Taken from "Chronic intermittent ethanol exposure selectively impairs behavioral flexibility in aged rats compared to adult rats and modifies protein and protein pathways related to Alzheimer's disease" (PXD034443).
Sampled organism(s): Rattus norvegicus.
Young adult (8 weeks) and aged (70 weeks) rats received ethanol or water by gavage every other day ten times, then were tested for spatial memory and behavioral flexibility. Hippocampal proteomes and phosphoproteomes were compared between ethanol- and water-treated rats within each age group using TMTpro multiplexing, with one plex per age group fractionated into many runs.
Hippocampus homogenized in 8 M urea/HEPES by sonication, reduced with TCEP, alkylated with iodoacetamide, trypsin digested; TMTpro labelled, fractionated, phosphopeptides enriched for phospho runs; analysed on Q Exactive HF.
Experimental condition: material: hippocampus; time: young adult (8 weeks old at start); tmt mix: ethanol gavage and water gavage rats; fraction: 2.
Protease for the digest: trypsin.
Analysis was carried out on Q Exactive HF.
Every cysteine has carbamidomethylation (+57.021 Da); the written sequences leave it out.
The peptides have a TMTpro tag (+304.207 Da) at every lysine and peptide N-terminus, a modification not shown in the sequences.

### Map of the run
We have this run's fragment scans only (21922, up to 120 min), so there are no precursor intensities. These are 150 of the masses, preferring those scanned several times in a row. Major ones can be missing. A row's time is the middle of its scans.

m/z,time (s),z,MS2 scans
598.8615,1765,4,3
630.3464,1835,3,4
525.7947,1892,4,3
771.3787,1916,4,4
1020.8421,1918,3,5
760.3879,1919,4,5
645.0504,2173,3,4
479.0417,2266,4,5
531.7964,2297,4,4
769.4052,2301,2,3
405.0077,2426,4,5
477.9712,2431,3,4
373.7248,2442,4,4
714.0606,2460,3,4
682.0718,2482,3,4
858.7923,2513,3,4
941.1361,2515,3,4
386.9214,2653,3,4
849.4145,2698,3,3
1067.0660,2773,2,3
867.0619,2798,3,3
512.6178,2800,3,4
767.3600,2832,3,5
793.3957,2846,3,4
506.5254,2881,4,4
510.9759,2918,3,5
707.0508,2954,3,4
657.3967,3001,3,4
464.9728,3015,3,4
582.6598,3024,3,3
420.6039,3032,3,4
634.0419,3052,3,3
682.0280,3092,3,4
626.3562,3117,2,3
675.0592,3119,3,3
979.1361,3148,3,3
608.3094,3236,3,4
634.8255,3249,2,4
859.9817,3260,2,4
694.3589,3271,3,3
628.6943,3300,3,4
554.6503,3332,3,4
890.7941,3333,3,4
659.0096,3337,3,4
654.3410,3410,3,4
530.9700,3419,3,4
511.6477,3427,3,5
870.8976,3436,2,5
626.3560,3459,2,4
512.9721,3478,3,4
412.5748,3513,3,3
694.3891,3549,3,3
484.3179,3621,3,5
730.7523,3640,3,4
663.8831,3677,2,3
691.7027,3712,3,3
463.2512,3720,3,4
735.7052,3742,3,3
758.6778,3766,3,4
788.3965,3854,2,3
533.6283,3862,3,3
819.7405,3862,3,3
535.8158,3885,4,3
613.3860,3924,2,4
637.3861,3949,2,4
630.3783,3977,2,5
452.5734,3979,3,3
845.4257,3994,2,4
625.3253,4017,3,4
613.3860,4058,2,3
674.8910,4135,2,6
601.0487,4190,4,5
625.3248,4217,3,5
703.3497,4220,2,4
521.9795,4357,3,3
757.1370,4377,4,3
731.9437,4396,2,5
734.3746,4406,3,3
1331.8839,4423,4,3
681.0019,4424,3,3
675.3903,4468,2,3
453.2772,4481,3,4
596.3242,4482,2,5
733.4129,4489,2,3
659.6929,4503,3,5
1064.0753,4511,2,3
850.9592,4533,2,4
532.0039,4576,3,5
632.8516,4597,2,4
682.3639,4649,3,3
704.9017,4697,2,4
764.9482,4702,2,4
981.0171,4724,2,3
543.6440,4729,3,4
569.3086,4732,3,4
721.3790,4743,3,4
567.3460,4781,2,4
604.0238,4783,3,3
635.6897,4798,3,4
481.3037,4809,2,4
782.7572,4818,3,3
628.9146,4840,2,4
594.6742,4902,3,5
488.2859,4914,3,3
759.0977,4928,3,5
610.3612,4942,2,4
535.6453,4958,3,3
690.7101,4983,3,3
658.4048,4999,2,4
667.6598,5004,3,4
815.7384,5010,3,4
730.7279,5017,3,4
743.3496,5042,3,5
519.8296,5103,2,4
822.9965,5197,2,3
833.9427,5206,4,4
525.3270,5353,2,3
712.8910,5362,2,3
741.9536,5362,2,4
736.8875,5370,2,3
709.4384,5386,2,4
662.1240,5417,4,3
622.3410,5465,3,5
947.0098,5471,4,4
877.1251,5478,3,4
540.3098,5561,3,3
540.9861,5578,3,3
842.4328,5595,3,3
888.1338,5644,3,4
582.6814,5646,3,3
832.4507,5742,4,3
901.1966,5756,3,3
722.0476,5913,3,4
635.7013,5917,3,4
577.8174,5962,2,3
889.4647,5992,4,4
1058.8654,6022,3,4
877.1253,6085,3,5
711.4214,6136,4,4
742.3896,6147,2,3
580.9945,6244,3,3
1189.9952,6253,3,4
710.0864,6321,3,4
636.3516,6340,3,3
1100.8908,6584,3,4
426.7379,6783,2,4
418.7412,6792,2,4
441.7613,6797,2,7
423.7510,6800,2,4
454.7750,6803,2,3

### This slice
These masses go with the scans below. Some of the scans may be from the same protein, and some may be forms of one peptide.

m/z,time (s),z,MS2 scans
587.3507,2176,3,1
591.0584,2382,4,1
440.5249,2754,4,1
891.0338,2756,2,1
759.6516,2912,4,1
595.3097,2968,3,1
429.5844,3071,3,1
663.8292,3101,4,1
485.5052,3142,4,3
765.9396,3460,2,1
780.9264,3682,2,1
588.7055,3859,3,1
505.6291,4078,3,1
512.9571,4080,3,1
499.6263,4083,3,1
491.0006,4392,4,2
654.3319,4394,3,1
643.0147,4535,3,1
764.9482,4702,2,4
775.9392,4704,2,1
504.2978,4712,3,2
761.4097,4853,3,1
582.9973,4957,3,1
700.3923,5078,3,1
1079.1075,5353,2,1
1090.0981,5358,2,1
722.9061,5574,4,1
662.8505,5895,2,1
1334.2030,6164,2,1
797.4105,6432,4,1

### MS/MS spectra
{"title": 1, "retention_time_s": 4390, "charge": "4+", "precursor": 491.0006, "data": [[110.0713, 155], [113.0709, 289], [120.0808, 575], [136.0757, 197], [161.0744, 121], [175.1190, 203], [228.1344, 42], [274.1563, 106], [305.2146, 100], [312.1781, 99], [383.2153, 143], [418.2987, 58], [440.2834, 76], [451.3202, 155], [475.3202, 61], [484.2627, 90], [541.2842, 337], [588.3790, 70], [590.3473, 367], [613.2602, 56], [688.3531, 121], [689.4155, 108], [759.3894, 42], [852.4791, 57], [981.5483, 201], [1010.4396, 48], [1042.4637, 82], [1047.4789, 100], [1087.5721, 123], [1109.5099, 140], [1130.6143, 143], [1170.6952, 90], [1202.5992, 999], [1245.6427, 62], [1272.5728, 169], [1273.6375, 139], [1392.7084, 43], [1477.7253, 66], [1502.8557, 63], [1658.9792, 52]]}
Ion assignments: 175.1190: y1; 312.1781: y2; 383.2153: y3; 484.2627: y4; 541.2842: y5; 688.3531: y6; 759.3894: y7; 1010.4396: y9; 1109.5099: y10; 1272.5728: y11; 418.2987: b1; 475.3202: b2; 590.3473: b3; 689.4155: b4; 852.4791: b5; 1202.5992: b8; 1273.6375: b9; 1477.7253: b11; 1245.6427: a9; 110.0713: immonium H; 120.0808: immonium F; 136.0757: immonium Y; 305.2146: tag ion
Peptide call: LGDVYVNDAFGTAHR, carrying a sodium ion in place of a proton (+21.982 Da) at an undetermined site
P(correct): 0.90
From: Phosphoglycerate kinase 1 (Pgk1, P16617)

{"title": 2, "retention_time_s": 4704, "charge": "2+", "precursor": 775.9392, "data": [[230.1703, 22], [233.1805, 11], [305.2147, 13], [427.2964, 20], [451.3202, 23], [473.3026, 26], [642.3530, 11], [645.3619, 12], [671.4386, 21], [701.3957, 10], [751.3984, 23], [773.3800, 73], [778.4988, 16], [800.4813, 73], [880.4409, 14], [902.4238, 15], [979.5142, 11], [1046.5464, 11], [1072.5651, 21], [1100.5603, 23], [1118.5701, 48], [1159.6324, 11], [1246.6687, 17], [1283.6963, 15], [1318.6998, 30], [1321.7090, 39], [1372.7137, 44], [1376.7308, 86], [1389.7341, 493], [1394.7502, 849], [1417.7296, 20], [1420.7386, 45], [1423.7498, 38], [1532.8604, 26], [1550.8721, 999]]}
Ion assignments: -
Peptide call: no peptide assigned

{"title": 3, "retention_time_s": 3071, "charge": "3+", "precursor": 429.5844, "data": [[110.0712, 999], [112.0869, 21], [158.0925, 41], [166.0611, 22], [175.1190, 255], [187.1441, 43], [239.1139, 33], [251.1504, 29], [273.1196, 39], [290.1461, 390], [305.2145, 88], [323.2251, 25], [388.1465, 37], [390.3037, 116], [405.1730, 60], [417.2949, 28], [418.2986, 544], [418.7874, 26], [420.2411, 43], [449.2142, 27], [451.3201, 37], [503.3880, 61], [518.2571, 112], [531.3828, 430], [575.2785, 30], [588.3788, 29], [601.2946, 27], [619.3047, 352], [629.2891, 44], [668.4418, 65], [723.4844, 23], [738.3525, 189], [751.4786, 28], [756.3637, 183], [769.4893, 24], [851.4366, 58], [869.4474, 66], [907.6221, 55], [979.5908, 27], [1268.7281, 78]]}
Ion assignments: 175.1190: y1; 290.1461: y2; 405.1730: y3; 518.2571: y4; 619.3047: y5; 756.3637: y6; 869.4474: y7; 418.2986: b1; 531.3828: b2; 668.4418: b3; 769.4893: b4; 158.0925: y1-NH3; 273.1196: y2-NH3; 388.1465: y3-NH3; 601.2946: y5-H2O; 738.3525: y6-H2O; 851.4366: y7-H2O; 751.4786: b4-H2O; 979.5908: b6-H2O; 390.3037: a1; 503.3880: a2; 239.1139: int HT; 251.1504: int IH; 110.0712: immonium H; 112.0869: immonium R-NH3; 305.2145: tag ion
Peptide call: LIHTLDDR
P(correct): 0.99
From: Arsenite-resistance protein 2 (Srrt, A0A8I6AM26)

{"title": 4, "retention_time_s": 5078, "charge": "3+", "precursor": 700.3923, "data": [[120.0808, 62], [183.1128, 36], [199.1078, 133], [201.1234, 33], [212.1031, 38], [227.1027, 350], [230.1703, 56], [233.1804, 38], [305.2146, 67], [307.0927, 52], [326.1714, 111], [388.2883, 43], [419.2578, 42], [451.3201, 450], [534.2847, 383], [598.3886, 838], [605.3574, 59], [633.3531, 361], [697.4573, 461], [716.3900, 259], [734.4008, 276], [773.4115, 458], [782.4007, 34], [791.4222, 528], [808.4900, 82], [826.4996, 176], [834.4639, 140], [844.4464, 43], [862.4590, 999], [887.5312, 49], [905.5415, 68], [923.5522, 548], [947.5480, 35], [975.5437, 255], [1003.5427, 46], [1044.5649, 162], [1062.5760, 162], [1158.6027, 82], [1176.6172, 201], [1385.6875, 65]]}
Ion assignments: 451.3201: y1; 598.3886: y2; 697.4573: y3; 826.4996: y4; 923.5522: y5; 419.2578: b1; 534.2847: b2; 633.3531: b3; 734.4008: b4; 791.4222: b5; 862.4590: b6; 975.5437: b7; 1062.5760: b8; 1176.6172: b9; 808.4900: y4-H2O; 905.5415: y5-H2O; 716.3900: b4-H2O; 773.4115: b5-H2O; 844.4464: b6-H2O; 1044.5649: b8-H2O; 1158.6027: b9-H2O; 1385.6875: b11-NH3; 605.3574: a3; 834.4639: a6; 947.5480: a7; 183.1128: int VT-H2O; 199.1078: int PE-CO; 201.1234: int VT; 212.1031: int NP; 227.1027: int PE; 326.1714: int PEV; 120.0808: immonium F; 305.2146: tag ion
Peptide call: NDVTGALSNPEVFK
P(correct): 0.99
From: Ribosyldihydronicotinamide dehydrogenase [quinone] (Nqo2, Q6AY80)

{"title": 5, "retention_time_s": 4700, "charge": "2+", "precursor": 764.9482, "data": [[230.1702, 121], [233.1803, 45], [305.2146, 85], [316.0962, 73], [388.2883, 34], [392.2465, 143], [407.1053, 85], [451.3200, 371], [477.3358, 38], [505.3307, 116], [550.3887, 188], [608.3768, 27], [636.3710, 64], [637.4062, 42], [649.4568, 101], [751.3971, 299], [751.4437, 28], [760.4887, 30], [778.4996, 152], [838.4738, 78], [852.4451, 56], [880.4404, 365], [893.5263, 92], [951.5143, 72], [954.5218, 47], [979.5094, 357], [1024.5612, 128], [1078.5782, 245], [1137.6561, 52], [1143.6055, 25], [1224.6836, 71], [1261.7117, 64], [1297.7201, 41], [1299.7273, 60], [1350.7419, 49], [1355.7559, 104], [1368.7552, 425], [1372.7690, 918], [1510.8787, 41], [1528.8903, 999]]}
Ion assignments: 451.3200: y1; 550.3887: y2; 649.4568: y3; 778.4996: y4; 893.5263: y5; 1024.5612: y6; 1137.6561: y7; 392.2465: b1; 505.3307: b2; 636.3710: b3; 751.3971: b4; 880.4404: b5; 979.5094: b6; 1078.5782: b7; 760.4887: y4-H2O; 477.3358: a2; 608.3768: a3; 852.4451: a5; 951.5143: a6; 1528.8903: parent; 305.2146: tag ion
Peptide call: SLMDEVVK
P(correct): 0.99
From: Phosphoglycerate kinase 1 (Pgk1, P16617)

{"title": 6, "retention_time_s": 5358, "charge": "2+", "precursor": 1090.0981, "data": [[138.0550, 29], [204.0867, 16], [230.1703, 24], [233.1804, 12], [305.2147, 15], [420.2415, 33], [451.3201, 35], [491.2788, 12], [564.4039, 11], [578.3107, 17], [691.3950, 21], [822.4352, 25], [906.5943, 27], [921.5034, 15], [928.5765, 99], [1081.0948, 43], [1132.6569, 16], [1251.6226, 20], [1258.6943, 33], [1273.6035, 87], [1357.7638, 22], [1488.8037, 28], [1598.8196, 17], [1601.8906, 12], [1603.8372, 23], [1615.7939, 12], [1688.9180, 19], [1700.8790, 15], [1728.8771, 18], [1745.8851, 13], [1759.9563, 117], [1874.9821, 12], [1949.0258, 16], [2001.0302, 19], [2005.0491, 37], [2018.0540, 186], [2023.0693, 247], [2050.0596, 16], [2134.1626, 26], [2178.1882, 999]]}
Ion assignments: 451.3201: y1; 564.4039: y2; 906.5943: y6; 1258.6943: y9; 1357.7638: y10; 1488.8037: y11; 1601.8906: y12; 1688.9180: y13; 1759.9563: y14; 420.2415: b1; 491.2788: b2; 578.3107: b3; 691.3950: b4; 822.4352: b5; 921.5034: b6; 1273.6035: b9; 1615.7939: b13; 1728.8771: b14; 1700.8790: a14; 1081.0948: parent-H2O++; 305.2147: tag ion
Peptide call: DASLMVTNDGATILK plus a sodium ion in place of a proton (+21.982 Da), site not determined
P(correct): 0.90
From: T-complex protein 1 subunit beta (Cct2, Q5XIM9)

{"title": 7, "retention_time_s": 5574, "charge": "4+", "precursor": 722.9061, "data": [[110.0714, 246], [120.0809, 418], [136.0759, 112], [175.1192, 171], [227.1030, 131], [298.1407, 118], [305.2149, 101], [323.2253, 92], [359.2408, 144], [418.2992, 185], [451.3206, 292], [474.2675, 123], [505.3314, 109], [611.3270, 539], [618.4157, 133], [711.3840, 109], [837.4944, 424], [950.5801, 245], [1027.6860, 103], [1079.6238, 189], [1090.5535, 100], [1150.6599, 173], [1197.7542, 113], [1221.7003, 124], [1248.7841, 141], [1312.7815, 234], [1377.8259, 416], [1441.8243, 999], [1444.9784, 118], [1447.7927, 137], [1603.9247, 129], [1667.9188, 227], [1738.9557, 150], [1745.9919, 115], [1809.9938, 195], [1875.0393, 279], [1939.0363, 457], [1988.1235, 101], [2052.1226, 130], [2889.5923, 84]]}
Ion assignments: 175.1192: y1; 359.2408: y3; 474.2675: y4; 611.3270: y5; 837.4944: y7; 950.5801: y8; 1079.6238: y9; 1150.6599: y10; 1221.7003: y11; 1447.7927: y13; 418.2992: b1; 505.3314: b2; 618.4157: b3; 1197.7542: b5; 1312.7815: b6; 1441.8243: b7; 1667.9188: b9; 1738.9557: b10; 1809.9938: b11; 1939.0363: b12; 2052.1226: b13; 1248.7841: b6-CH4SO; 1377.8259: b7-CH4SO; 1603.9247: b9-CH4SO; 1745.9919: b11-CH4SO; 1875.0393: b12-CH4SO; 1988.1235: b13-CH4SO; 227.1030: int EP; 298.1407: int PEA; 110.0714: immonium H; 305.2149: tag ion
Peptide call: LSIM[Oxidation]KDEPEAAELILHDALR
P(correct): 0.99
From: Tetratricopeptide repeat domain 19 (Ttc19, A0ABK0LKK9)

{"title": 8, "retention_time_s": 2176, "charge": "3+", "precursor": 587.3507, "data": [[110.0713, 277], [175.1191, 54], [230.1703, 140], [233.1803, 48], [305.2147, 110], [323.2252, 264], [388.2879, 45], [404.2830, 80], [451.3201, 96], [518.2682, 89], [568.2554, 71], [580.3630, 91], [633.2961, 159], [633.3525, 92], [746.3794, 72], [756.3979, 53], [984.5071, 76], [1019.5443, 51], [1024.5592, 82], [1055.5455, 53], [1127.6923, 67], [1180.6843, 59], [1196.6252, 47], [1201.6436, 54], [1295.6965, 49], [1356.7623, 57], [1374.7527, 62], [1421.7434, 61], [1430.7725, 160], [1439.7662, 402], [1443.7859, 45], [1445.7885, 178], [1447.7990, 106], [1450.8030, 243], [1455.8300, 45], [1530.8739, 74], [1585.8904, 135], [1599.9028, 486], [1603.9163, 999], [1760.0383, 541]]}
Ion assignments: 451.3201: y1; 580.3630: y2; 1127.6923: y4; 1356.7623: y6; 404.2830: b1; 633.3525: b3; 1180.6843: b5; 1760.0383: parent; 305.2147: tag ion
Peptide call: VNDKDEK
P(correct): 0.90
From: Arsenite-resistance protein 2 (Srrt, A0A8I6AM26)

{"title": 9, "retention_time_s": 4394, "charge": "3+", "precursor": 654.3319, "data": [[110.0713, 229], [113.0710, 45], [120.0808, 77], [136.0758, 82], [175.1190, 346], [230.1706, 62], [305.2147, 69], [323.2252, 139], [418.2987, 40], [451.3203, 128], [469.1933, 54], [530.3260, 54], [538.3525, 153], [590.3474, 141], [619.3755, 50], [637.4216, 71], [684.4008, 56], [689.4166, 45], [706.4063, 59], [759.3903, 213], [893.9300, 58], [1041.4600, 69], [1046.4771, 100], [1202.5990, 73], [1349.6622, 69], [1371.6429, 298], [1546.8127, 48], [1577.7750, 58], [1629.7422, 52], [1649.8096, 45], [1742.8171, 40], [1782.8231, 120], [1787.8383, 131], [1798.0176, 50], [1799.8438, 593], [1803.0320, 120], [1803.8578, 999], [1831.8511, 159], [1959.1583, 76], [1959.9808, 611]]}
Ion assignments: -
Peptide call: unassigned

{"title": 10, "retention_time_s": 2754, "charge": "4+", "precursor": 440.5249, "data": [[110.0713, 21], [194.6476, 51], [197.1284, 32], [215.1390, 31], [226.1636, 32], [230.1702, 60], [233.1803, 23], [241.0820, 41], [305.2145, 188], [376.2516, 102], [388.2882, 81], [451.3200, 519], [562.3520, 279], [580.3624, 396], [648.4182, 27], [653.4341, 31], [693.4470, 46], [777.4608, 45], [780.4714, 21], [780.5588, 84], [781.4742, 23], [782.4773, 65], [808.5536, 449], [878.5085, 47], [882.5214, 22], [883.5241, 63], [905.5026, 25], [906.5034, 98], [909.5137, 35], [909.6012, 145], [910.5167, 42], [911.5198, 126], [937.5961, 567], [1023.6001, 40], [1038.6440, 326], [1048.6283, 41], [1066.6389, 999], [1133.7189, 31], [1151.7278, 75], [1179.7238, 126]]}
Ion assignments: 451.3200: y1; 226.1636: y1++; 580.3624: y2; 693.4470: y3; 376.2516: b1; 808.5536: b2; 937.5961: b3; 1066.6389: b4; 1179.7238: b5; 562.3520: y2-H2O; 1048.6283: b4-H2O; 780.5588: a2; 909.6012: a3; 1038.6440: a4; 1151.7278: a5; 305.2145: tag ion
Peptide call: AKEELEK
P(correct): 0.99
From: MICOS complex subunit Mic60 (Immt, Q3KR86)

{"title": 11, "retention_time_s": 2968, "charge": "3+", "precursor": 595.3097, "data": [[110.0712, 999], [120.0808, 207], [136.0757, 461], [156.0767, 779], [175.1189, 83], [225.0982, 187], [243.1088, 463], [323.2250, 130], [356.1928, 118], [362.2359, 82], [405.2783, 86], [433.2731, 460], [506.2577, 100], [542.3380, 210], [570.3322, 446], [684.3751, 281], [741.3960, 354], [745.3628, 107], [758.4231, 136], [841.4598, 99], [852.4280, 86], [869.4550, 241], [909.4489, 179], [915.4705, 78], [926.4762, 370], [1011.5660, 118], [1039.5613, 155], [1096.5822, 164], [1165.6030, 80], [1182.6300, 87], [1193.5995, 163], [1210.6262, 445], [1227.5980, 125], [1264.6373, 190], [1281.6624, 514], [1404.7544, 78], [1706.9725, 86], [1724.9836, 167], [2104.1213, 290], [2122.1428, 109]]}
Ion assignments: -
Peptide call: not identified

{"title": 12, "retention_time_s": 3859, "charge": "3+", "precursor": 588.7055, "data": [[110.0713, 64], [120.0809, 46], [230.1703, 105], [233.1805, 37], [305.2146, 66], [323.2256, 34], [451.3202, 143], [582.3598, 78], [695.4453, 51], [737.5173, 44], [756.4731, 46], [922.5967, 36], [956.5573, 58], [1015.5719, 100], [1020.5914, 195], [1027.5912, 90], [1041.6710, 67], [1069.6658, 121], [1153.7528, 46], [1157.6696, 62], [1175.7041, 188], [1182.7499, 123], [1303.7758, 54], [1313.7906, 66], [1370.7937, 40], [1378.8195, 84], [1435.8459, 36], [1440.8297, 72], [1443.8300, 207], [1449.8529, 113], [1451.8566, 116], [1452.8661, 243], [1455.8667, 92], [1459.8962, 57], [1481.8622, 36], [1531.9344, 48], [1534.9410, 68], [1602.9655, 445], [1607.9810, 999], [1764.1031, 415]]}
Ion assignments: 451.3202: y1; 582.3598: y2; 695.4453: y3; 956.5573: y6; 1027.5912: y7; 737.5173: b1; 922.5967: b4; 1069.6658: b5; 1182.7499: b6; 1313.7906: b7; 1041.6710: a5; 1764.1031: parent; 120.0809: immonium F; 305.2146: tag ion
Peptide call: KAGGFLMK
P(correct): 0.99
From: Phosphoglycerate kinase 1 (Pgk1, P16617)

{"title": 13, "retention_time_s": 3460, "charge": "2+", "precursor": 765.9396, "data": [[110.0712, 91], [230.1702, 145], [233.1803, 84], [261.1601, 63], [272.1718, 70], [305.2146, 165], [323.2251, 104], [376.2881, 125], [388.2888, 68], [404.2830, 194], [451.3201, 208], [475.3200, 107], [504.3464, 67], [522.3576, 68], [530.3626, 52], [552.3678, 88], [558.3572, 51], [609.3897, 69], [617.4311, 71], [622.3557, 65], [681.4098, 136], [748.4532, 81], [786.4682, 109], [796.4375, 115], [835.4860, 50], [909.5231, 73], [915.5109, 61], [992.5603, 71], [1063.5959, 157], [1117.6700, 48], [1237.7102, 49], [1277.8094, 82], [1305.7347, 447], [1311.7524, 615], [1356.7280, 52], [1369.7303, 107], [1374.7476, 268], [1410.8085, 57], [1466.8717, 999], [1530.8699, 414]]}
Ion assignments: 451.3201: y1; 552.3678: y2; 681.4098: y3; 796.4375: y4; 909.5231: y5; 404.2830: b1; 475.3200: b2; 622.3557: b3; 992.5603: y6-CH4SO; 1063.5959: y7-CH4SO; 558.3572: b3-CH4SO; 786.4682: b5-CH4SO; 915.5109: b6-CH4SO; 376.2881: a1; 1530.8699: parent; 305.2146: tag ion
Peptide call: VAM[Oxidation]IDETK
P(correct): 0.99
From: MICOS complex subunit Mic60 (Immt, Q3KR86)

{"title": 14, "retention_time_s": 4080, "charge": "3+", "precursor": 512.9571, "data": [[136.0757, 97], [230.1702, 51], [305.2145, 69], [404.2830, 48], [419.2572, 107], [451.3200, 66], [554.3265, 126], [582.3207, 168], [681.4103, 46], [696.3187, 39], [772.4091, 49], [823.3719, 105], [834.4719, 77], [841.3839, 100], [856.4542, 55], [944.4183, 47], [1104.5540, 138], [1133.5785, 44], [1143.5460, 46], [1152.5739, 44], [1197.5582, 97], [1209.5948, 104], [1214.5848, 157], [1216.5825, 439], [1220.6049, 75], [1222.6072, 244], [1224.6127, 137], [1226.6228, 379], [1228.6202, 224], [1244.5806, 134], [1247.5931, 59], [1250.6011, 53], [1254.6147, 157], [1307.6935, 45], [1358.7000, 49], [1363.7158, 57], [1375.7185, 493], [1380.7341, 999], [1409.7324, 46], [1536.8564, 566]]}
Ion assignments: -
Peptide call: no reliable match

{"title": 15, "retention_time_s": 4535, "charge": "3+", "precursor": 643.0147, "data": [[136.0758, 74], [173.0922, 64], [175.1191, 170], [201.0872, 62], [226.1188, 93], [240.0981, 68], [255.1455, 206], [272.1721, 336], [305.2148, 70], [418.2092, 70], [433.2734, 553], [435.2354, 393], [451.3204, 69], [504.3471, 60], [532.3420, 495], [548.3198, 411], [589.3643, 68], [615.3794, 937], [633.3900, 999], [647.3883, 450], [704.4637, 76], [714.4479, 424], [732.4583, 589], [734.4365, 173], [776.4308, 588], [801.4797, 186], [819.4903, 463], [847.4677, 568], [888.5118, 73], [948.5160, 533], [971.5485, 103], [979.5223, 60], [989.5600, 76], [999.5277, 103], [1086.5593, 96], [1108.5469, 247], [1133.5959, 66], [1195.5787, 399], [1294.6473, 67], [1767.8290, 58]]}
Ion assignments: 175.1191: y1; 272.1721: y2; 435.2354: y3; 548.3198: y4; 647.3883: y5; 776.4308: y6; 847.4677: y7; 948.5160: y8; 1108.5469: y9; 1195.5787: y10; 1294.6473: y11; 433.2734: b1; 532.3420: b2; 633.3900: b3; 732.4583: b4; 819.4903: b5; 979.5223: b6; 255.1455: y2-NH3; 418.2092: y3-NH3; 615.3794: b3-H2O; 714.4479: b4-H2O; 801.4797: b5-H2O; 1133.5959: b8-H2O; 504.3471: a2; 704.4637: a4; 173.0922: int TA; 201.0872: int AE; 136.0758: immonium Y; 305.2148: tag ion
Peptide call: QVTVSCTAEVLYPR
P(correct): 0.99
From: Latexin (Lxn, Q64361)

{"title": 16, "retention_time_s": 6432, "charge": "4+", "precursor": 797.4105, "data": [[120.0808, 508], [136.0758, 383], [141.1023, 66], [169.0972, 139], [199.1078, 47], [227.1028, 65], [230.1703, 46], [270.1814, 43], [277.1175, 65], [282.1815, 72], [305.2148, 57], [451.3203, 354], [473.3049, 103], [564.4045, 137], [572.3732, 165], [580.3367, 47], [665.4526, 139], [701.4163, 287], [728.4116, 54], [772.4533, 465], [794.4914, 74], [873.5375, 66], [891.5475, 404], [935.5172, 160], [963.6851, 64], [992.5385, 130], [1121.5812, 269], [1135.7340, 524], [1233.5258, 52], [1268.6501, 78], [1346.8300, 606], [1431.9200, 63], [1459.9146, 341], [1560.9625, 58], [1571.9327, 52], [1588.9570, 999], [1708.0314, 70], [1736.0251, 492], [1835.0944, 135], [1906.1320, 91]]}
Ion assignments: 451.3203: y1; 564.4045: y2; 665.4526: y3; 794.4914: y4; 891.5475: y5; 473.3049: b2; 572.3732: b3; 701.4163: b4; 772.4533: b5; 935.5172: b6; 992.5385: b7; 1121.5812: b8; 1268.6501: b9; 873.5375: y5-H2O; 199.1078: int PE-CO; 227.1028: int PE; 277.1175: int EF; 120.0808: immonium F; 136.0758: immonium Y; 305.2148: tag ion
Peptide call: PAVEAYGEFLTMFEENYPETLK
P(correct): 0.99
From: SEC14-like 2 (S. cerevisiae) (Sec14l2, Q5EBD0)

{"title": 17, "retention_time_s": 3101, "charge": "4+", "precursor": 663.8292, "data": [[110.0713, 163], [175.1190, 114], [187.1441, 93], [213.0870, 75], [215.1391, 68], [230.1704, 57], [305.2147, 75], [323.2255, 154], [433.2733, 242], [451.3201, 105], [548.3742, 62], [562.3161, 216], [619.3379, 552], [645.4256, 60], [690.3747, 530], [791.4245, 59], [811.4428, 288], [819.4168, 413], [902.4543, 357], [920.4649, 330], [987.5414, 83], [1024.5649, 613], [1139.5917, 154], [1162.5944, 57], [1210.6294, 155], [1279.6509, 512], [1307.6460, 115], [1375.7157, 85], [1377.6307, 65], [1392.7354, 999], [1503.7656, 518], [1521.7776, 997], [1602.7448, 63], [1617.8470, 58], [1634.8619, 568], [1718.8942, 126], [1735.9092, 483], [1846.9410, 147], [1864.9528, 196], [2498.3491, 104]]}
Ion assignments: 175.1190: y1; 811.4428: y7; 1024.5649: y9; 1139.5917: y10; 1210.6294: y11; 1377.6307: y12; 433.2733: b1; 562.3161: b2; 619.3379: b3; 690.3747: b4; 819.4168: b5; 920.4649: b6; 1162.5944: b8; 1279.6509: y12-H3PO4; 1392.7354: y13-H3PO4; 1521.7776: y14-H3PO4; 1634.8619: y15-H3PO4; 1735.9092: y16-H3PO4; 1864.9528: y17-H3PO4; 902.4543: b6-H2O; 791.4245: a5; 187.1441: int TL-CO; 215.1391: int TL; 110.0713: immonium H; 305.2147: tag ion
Peptide call: QEGAETLELS[Phospho]ADGRPVTTHTR
P(correct): 0.99
From: Vesicular glutamate transporter 1 (Slc17a7, Q62634)

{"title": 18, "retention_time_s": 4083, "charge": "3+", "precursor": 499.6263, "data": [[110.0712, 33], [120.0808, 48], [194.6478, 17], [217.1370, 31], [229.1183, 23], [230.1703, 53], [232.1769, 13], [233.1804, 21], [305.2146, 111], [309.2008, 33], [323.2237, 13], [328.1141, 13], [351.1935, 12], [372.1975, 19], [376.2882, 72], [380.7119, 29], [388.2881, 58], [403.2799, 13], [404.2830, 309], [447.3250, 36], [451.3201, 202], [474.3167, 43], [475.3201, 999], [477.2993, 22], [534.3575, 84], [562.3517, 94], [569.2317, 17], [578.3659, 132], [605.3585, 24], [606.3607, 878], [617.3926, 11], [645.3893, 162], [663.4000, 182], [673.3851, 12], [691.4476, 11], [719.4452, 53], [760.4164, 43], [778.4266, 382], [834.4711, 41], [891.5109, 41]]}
Compared with scan 13, the neutral mass is about 34.01 Da lighter. Recurring here: scan 13's b1, b2 and y1.
Ion assignments: 451.3201: y1; 534.3575: y2; 663.4000: y3; 778.4266: y4; 891.5109: y5; 404.2830: b1; 475.3201: b2; 606.3607: b3; 719.4452: b4; 834.4711: b5; 645.3893: y3-H2O; 760.4164: y4-H2O; 380.7119: y4-H2O++; 376.2882: a1; 447.3250: a2; 578.3659: a3; 691.4476: a4; 229.1183: int ID; 328.1141: int DET[Dehydrated]; 305.2146: tag ion
Peptide call: VAMIDET[Dehydrated]K
P(correct): 0.85
From: MICOS complex subunit Mic60 (Immt, Q3KR86)

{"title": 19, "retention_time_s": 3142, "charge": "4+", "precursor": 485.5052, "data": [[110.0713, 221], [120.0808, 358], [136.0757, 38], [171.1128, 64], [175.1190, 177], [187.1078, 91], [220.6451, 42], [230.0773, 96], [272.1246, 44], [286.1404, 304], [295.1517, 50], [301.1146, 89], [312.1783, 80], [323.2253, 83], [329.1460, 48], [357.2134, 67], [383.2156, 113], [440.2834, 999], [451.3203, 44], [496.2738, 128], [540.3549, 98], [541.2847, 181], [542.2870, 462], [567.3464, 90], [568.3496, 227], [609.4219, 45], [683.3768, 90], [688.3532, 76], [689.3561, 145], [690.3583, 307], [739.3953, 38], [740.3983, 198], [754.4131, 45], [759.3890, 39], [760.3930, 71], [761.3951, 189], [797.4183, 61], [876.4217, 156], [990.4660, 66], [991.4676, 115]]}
Against scan 1, this peptide measures about 21.98 Da lighter. Shared peaks include that scan's y1, y2, y3, y5, y6 and y7.
Ion assignments: 175.1190: y1; 312.1783: y2; 383.2156: y3; 541.2847: y5; 688.3532: y6; 759.3890: y7; 295.1517: y2-NH3; 272.1246: int GDV; 301.1146: int NDA; 329.1460: int VND; 110.0713: immonium H; 120.0808: immonium F; 136.0757: immonium Y
Peptide call: LGDVYVNDAFGTAHR
P(correct): 0.90
From: Phosphoglycerate kinase 1 (Pgk1, P16617)

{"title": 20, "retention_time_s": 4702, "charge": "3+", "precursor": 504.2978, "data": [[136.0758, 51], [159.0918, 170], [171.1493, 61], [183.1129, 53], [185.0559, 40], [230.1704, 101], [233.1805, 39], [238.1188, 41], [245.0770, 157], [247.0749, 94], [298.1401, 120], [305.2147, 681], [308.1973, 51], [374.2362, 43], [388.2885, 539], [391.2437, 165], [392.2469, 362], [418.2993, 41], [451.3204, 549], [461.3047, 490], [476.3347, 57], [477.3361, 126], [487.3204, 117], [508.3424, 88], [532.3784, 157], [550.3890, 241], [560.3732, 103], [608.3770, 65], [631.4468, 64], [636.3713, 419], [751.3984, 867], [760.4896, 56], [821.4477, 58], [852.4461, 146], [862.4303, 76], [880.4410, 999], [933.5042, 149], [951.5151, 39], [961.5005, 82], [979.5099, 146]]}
Ion assignments: -
Peptide call: none found

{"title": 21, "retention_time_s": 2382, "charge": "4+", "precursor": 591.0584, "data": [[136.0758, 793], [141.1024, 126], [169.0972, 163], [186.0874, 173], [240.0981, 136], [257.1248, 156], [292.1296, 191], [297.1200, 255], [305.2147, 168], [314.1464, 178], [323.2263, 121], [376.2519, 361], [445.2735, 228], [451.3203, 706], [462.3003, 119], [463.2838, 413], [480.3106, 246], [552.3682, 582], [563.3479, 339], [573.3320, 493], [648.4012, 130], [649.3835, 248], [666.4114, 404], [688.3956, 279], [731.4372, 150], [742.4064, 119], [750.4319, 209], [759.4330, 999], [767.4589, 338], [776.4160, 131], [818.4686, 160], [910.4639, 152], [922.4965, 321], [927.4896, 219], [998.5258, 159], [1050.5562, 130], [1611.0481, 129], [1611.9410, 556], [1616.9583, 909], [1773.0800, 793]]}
Ion assignments: 451.3203: y1; 552.3682: y2; 666.4114: y3; 767.4589: y4; 927.4896: y5; 998.5258: y6; 376.2519: b1; 463.2838: b2; 688.3956: b4; 759.4330: b5; 922.4965: b6; 1050.5562: b7; 648.4012: y3-H2O; 649.3835: y3-NH3; 750.4319: y4-NH3; 910.4639: y5-NH3; 445.2735: b2-H2O; 573.3320: b3-H2O; 742.4064: b5-NH3; 563.3479: a3; 731.4372: a5; 141.1024: int PA-CO; 169.0972: int PA; 186.0874: int QG; 257.1248: int QQ; 292.1296: int YQ; 314.1464: int QQG; 136.0758: immonium Y; 305.2147: tag ion
Peptide call: ASQPAYQQGQACTNTK
P(correct): 0.99
From: [F-actin]-monooxygenase MICAL1 (Mical1, D3ZBP4)

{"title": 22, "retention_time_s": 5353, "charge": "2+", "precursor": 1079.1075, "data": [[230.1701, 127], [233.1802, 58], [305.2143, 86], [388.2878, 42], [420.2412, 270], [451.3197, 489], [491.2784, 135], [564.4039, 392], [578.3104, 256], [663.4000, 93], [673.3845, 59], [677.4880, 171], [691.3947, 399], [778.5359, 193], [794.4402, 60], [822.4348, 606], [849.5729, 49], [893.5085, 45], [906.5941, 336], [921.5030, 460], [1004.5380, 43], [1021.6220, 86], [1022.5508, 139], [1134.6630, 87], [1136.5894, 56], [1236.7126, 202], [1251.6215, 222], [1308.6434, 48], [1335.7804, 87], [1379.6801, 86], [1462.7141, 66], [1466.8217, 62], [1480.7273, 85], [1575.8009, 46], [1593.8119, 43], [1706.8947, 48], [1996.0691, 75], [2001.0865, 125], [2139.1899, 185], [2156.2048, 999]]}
Compared with scan 6, the neutral mass is about 21.98 Da lighter. The peaks in common include scan 6's b2, b3, b4, b5, b6, y1, y2 and y6. Shifted by that mass: scan 6's b9 to 1251.6215, b13 to 1593.8119, b14 to 1706.8947, y9 to 1236.7126, y10 to 1335.7804.
Ion assignments: 451.3197: y1; 564.4039: y2; 677.4880: y3; 778.5359: y4; 849.5729: y5; 906.5941: y6; 1021.6220: y7; 1236.7126: y9; 1335.7804: y10; 1466.8217: y11; 420.2412: b1; 491.2784: b2; 578.3104: b3; 691.3947: b4; 822.4348: b5; 921.5030: b6; 1022.5508: b7; 1136.5894: b8; 1251.6215: b9; 1308.6434: b10; 1379.6801: b11; 1480.7273: b12; 1593.8119: b13; 1706.8947: b14; 673.3845: b4-H2O; 1004.5380: b7-H2O; 1462.7141: b12-H2O; 1575.8009: b13-H2O; 663.4000: a4; 794.4402: a5; 893.5085: a6; 305.2143: tag ion
Peptide call: DASLMVTNDGATILK
P(correct): 0.99
From: T-complex protein 1 subunit beta (Cct2, Q5XIM9)

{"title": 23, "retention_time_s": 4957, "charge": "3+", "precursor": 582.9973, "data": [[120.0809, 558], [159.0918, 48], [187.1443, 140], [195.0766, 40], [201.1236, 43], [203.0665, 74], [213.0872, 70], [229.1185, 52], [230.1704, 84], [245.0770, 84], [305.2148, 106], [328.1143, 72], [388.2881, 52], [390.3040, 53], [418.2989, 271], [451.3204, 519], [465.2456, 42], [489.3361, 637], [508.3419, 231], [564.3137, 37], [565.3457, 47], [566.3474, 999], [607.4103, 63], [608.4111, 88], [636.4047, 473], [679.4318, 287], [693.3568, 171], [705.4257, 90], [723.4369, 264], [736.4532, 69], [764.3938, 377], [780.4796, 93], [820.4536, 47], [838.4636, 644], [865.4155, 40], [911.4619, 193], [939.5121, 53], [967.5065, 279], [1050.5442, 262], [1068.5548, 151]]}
Ion assignments: 451.3204: y1; 566.3474: y2; 679.4318: y3; 780.4796: y4; 418.2989: b1; 489.3361: b2; 636.4047: b3; 723.4369: b4; 838.4636: b5; 967.5065: b6; 1068.5548: b7; 705.4257: b4-H2O; 820.4536: b5-H2O; 1050.5442: b7-H2O; 390.3040: a1; 608.4111: a3; 939.5121: a6; 201.1236: int LD-CO; 203.0665: int SD; 229.1185: int LD; 245.0770: int DE; 120.0809: immonium F; 305.2148: tag ion
Peptide call: LAFSDETLDK
P(correct): 0.99
From: Spondin-1 (Spon1, P35446)

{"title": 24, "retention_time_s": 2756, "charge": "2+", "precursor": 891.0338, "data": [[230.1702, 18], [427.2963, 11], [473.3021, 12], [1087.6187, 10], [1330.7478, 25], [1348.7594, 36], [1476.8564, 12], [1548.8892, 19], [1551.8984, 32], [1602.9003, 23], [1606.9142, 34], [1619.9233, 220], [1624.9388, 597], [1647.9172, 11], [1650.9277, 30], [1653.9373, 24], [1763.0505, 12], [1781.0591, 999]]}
Ion assignments: 1330.7478: b6; 1781.0591: parent
Peptide call: AKEELEK and a sodium ion in place of a proton (+21.982 Da), position not fixed by the fragments
P(correct): 0.35
From: MICOS complex subunit Mic60 (Immt, Q3KR86), if the peptide is right

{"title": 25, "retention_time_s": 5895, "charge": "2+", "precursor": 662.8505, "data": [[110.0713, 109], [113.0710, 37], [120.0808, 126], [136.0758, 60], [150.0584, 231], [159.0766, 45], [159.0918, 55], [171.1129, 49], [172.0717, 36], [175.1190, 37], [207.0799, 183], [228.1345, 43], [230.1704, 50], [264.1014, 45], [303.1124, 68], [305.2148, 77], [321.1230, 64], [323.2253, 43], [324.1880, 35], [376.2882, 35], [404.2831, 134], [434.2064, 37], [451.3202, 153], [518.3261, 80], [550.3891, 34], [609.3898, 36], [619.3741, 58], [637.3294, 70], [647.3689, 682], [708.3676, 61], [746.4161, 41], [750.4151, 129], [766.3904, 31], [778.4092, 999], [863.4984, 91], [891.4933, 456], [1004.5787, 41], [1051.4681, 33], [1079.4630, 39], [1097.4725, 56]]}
Ion assignments: 150.0584: y1; 207.0799: y2; 264.1014: y3; 321.1230: y4; 434.2064: y5; 404.2831: b1; 518.3261: b2; 647.3689: b3; 778.4092: b4; 891.4933: b5; 1004.5787: b6; 303.1124: y4-H2O; 376.2882: a1; 619.3741: a3; 750.4151: a4; 863.4984: a5; 171.1129: int IG; 172.0717: int GGG; 228.1345: int IGG; 305.2148: tag ion
Peptide call: VNEMIIGGGM
P(correct): 0.99
From: Phosphoglycerate kinase 1 (Pgk1, P16617)

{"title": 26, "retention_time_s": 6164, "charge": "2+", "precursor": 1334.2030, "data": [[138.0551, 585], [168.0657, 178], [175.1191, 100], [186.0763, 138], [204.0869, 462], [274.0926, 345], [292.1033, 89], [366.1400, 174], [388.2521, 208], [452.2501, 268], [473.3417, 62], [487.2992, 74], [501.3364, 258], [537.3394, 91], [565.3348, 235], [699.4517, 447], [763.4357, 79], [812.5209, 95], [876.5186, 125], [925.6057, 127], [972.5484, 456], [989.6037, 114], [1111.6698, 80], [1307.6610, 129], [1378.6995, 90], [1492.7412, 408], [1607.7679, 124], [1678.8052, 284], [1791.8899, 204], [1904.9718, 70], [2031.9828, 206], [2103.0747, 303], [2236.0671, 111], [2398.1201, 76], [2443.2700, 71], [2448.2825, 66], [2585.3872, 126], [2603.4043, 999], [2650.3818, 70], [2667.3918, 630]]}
Ion assignments: 175.1191: y1; 487.2992: y4; 699.4517: y6; 972.5484: y9; 1307.6610: y12; 1378.6995: y13; 1492.7412: y14; 1607.7679: y15; 1678.8052: y16; 1791.8899: y17; 1904.9718: y18; 2103.0747: y20; 452.2501: b1; 565.3348: b2; 763.4357: b4; 876.5186: b5; 989.6037: b6; 501.3364: b2-CH4SO; 812.5209: b5-CH4SO; 925.6057: b6-CH4SO; 1111.6698: b8-CH4SO; 537.3394: a2; 2667.3918: parent
Peptide call: M[Oxidation]LPTIIADNAGYDSADLVAQLR
P(correct): 0.99
From: T-complex protein 1 subunit beta (Cct2, Q5XIM9)

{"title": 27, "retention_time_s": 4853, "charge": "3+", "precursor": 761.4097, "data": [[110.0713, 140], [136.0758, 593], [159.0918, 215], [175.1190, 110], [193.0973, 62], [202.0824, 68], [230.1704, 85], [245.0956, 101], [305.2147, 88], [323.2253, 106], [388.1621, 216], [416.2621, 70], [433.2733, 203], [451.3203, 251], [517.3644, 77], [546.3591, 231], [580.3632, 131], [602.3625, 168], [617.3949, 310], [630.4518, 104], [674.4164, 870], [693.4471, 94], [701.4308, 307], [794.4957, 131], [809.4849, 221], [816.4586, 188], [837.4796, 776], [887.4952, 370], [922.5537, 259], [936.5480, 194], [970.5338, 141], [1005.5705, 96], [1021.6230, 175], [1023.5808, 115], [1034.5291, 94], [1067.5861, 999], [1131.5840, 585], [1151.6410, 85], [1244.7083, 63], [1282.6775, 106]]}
Ion assignments: 175.1190: y1; 416.2621: y3; 602.3625: y5; 701.4308: y6; 816.4586: y7; 887.4952: y8; 1034.5291: y9; 1131.5840: y10; 433.2733: b1; 546.3591: b2; 617.3949: b3; 674.4164: b4; 837.4796: b5; 936.5480: b6; 1023.5808: b7; 1151.6410: b8; 970.5338: y9-CH4SO; 1067.5861: y10-CH4SO; 1282.6775: y12-CH4SO; 1005.5705: b7-H2O; 809.4849: a5; 245.0956: int PM[Oxidation]; 136.0758: immonium Y; 305.2147: tag ion
Peptide call: QIAGYVSQPM[Oxidation]ADVSVLQR
P(correct): 0.99
From: Engulfment and cell motility 2 (Elmo2, A0A8I6G6K9)

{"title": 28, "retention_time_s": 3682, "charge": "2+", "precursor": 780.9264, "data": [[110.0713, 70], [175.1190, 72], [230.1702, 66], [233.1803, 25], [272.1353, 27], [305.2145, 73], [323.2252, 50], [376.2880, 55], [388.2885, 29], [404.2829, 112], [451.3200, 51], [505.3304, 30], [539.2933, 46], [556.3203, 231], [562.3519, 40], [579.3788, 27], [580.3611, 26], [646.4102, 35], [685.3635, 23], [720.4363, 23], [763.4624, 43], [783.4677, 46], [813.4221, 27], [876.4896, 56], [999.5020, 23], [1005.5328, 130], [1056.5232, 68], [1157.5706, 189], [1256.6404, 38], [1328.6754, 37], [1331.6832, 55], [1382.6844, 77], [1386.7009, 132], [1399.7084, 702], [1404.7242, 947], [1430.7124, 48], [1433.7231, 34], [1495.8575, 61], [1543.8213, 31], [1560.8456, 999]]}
Ion assignments: 175.1190: y1; 556.3203: y5; 685.3635: y6; 813.4221: y7; 999.5020: y8; 1056.5232: y9; 1157.5706: y10; 404.2829: b1; 505.3304: b2; 562.3519: b3; 876.4896: b5; 1005.5328: b6; 272.1353: y2-NH3; 539.2933: y5-NH3; 376.2880: a1; 1560.8456: parent; 305.2145: tag ion
Peptide call: VTGWQEPAVNR
P(correct): 0.99
From: Acyl-CoA-binding domain-containing protein 4 (Acbd4, Q6DGF9)

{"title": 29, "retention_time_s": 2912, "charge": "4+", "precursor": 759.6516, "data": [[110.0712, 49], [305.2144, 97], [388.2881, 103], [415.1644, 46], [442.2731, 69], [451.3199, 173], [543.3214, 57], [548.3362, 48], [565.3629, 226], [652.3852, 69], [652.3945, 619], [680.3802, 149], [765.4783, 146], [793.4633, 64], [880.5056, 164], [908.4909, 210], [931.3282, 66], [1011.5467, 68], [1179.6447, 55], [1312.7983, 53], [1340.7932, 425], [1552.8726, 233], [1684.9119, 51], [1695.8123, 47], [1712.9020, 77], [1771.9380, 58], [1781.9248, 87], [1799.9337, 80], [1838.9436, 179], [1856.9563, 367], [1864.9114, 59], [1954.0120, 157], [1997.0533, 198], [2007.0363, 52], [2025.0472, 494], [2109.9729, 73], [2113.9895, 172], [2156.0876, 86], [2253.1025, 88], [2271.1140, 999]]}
Ion assignments: 451.3199: y1; 565.3629: y2; 652.3945: y3; 765.4783: y4; 880.5056: y5; 1011.5467: y6; 1179.6447: y8; 1695.8123: y13; 442.2731: b1; 543.3214: b2; 680.3802: b3; 793.4633: b4; 908.4909: b5; 1340.7932: b6; 1552.8726: b8; 1712.9020: b9; 1799.9337: b10; 1856.9563: b11; 1954.0120: b12; 2025.0472: b13; 2156.0876: b14; 2271.1140: b15; 548.3362: y2-NH3; 1781.9248: b10-H2O; 1838.9436: b11-H2O; 2007.0363: b13-H2O; 2253.1025: b15-H2O; 652.3852: a3; 1312.7983: a6; 1684.9119: a9; 1771.9380: a10; 1997.0533: a13; 415.1644: int PAMD; 110.0712: immonium H; 305.2144: tag ion
Peptide call: HTHIDKPDCSGPAMDISNK
P(correct): 0.99
From: Transmembrane 9 superfamily member 2 (Tm9sf2, Q66HG5)

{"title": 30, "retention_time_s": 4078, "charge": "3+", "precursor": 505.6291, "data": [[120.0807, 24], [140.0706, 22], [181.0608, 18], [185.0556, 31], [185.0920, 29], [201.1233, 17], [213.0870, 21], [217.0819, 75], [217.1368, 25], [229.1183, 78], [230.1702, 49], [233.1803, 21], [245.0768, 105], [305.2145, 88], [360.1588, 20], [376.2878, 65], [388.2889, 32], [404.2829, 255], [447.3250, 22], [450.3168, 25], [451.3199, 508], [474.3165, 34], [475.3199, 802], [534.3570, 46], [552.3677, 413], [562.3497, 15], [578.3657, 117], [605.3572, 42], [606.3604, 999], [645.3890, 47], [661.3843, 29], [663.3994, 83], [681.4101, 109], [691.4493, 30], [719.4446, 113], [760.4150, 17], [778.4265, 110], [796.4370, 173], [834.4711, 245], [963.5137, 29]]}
Relative to scan 13, this peptide measures about 16.00 Da lighter. Shared peaks include that scan's b1, b2, y1, y2, y3 and y4. Moved by the same mass: that scan's b3 to 606.3604.
Ion assignments: 451.3199: y1; 552.3677: y2; 681.4101: y3; 796.4370: y4; 404.2829: b1; 475.3199: b2; 606.3604: b3; 719.4446: b4; 834.4711: b5; 963.5137: b6; 534.3570: y2-H2O; 663.3994: y3-H2O; 778.4265: y4-H2O; 376.2878: a1; 447.3250: a2; 578.3657: a3; 691.4493: a4; 201.1233: int ID-CO; 217.0819: int DE-CO; 229.1183: int ID; 245.0768: int DE; 360.1588: int MID; 305.2145: tag ion
Peptide call: VAMIDETK
P(correct): 0.99
From: MICOS complex subunit Mic60 (Immt, Q3KR86)

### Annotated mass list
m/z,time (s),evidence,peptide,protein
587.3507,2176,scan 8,VNDKDEK,Srrt
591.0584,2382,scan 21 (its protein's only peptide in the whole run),ASQPAYQQGQACTNTK,Mical1 (rests on one peptide)
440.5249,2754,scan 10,AKEELEK,Immt
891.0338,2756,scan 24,AKEELEK + a sodium ion in place of a proton (+21.982 Da) (site open) (only a guess),"Immt, if the peptide is right"
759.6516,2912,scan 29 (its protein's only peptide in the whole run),HTHIDKPDCSGPAMDISNK,Tm9sf2 (rests on one peptide)
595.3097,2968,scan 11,unassigned,-
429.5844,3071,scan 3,LIHTLDDR,Srrt
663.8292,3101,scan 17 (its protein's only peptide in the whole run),QEGAETLELS[Phospho]ADGRPVTTHTR,Slc17a7 (rests on one peptide)
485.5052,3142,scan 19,LGDVYVNDAFGTAHR,Pgk1
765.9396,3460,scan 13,VAM[Oxidation]IDETK,Immt
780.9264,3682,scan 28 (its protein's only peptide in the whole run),VTGWQEPAVNR,Acbd4 (rests on one peptide)
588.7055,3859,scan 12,KAGGFLMK,Pgk1
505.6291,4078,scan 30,VAMIDETK,Immt
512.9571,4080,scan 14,unassigned,-
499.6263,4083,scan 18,VAMIDET[Dehydrated]K,Immt
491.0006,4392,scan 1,"LGDVYVNDAFGTAHR and a sodium ion in place of a proton (+21.982 Da), position not fixed by the fragments",Pgk1
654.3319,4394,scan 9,unassigned,-
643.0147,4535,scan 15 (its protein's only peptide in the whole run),QVTVSCTAEVLYPR,Lxn (rests on one peptide)
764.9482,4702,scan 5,SLMDEVVK,Pgk1
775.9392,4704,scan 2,unassigned,-
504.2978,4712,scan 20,unassigned,-
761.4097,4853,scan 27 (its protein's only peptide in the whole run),QIAGYVSQPM[Oxidation]ADVSVLQR,Elmo2 (rests on one peptide)
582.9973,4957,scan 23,LAFSDETLDK,Spon1
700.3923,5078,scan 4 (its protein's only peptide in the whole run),NDVTGALSNPEVFK,Nqo2 (rests on one peptide)
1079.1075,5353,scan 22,DASLMVTNDGATILK,Cct2
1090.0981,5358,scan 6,"DASLMVTNDGATILK, carrying a sodium ion in place of a proton (+21.982 Da) at an undetermined site",Cct2
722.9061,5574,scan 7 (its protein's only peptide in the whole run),LSIM[Oxidation]KDEPEAAELILHDALR,Ttc19 (rests on one peptide)
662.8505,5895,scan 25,VNEMIIGGGM,Pgk1
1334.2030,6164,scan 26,M[Oxidation]LPTIIADNAGYDSADLVAQLR,Cct2
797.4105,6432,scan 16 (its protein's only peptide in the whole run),PAVEAYGEFLTMFEENYPETLK,Sec14l2 (rests on one peptide)

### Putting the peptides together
- Scans 1, 5, 12, 19 and 25: 4 peptides of Phosphoglycerate kinase 1 (Pgk1, P16617). These scans cover residues 157-171, 184-191, 231-240 and 354-361 of its 417 residues.
- Scans 3 and 8: 2 peptides of Arsenite-resistance protein 2 (Srrt, A0A8I6AM26). These scans cover residues 302-308 and 526-533 of its 874 residues.
- Scans 6, 22 and 26: 2 peptides of T-complex protein 1 subunit beta (Cct2, Q5XIM9). These scans cover residues 58-72 and 445-466 of its 535 residues.
- Scans 10, 13, 18 and 30: 2 peptides of MICOS complex subunit Mic60 (Immt, Q3KR86). These scans cover residues 250-256 and 597-604 of its 609 residues. Scan 24 may belong here too.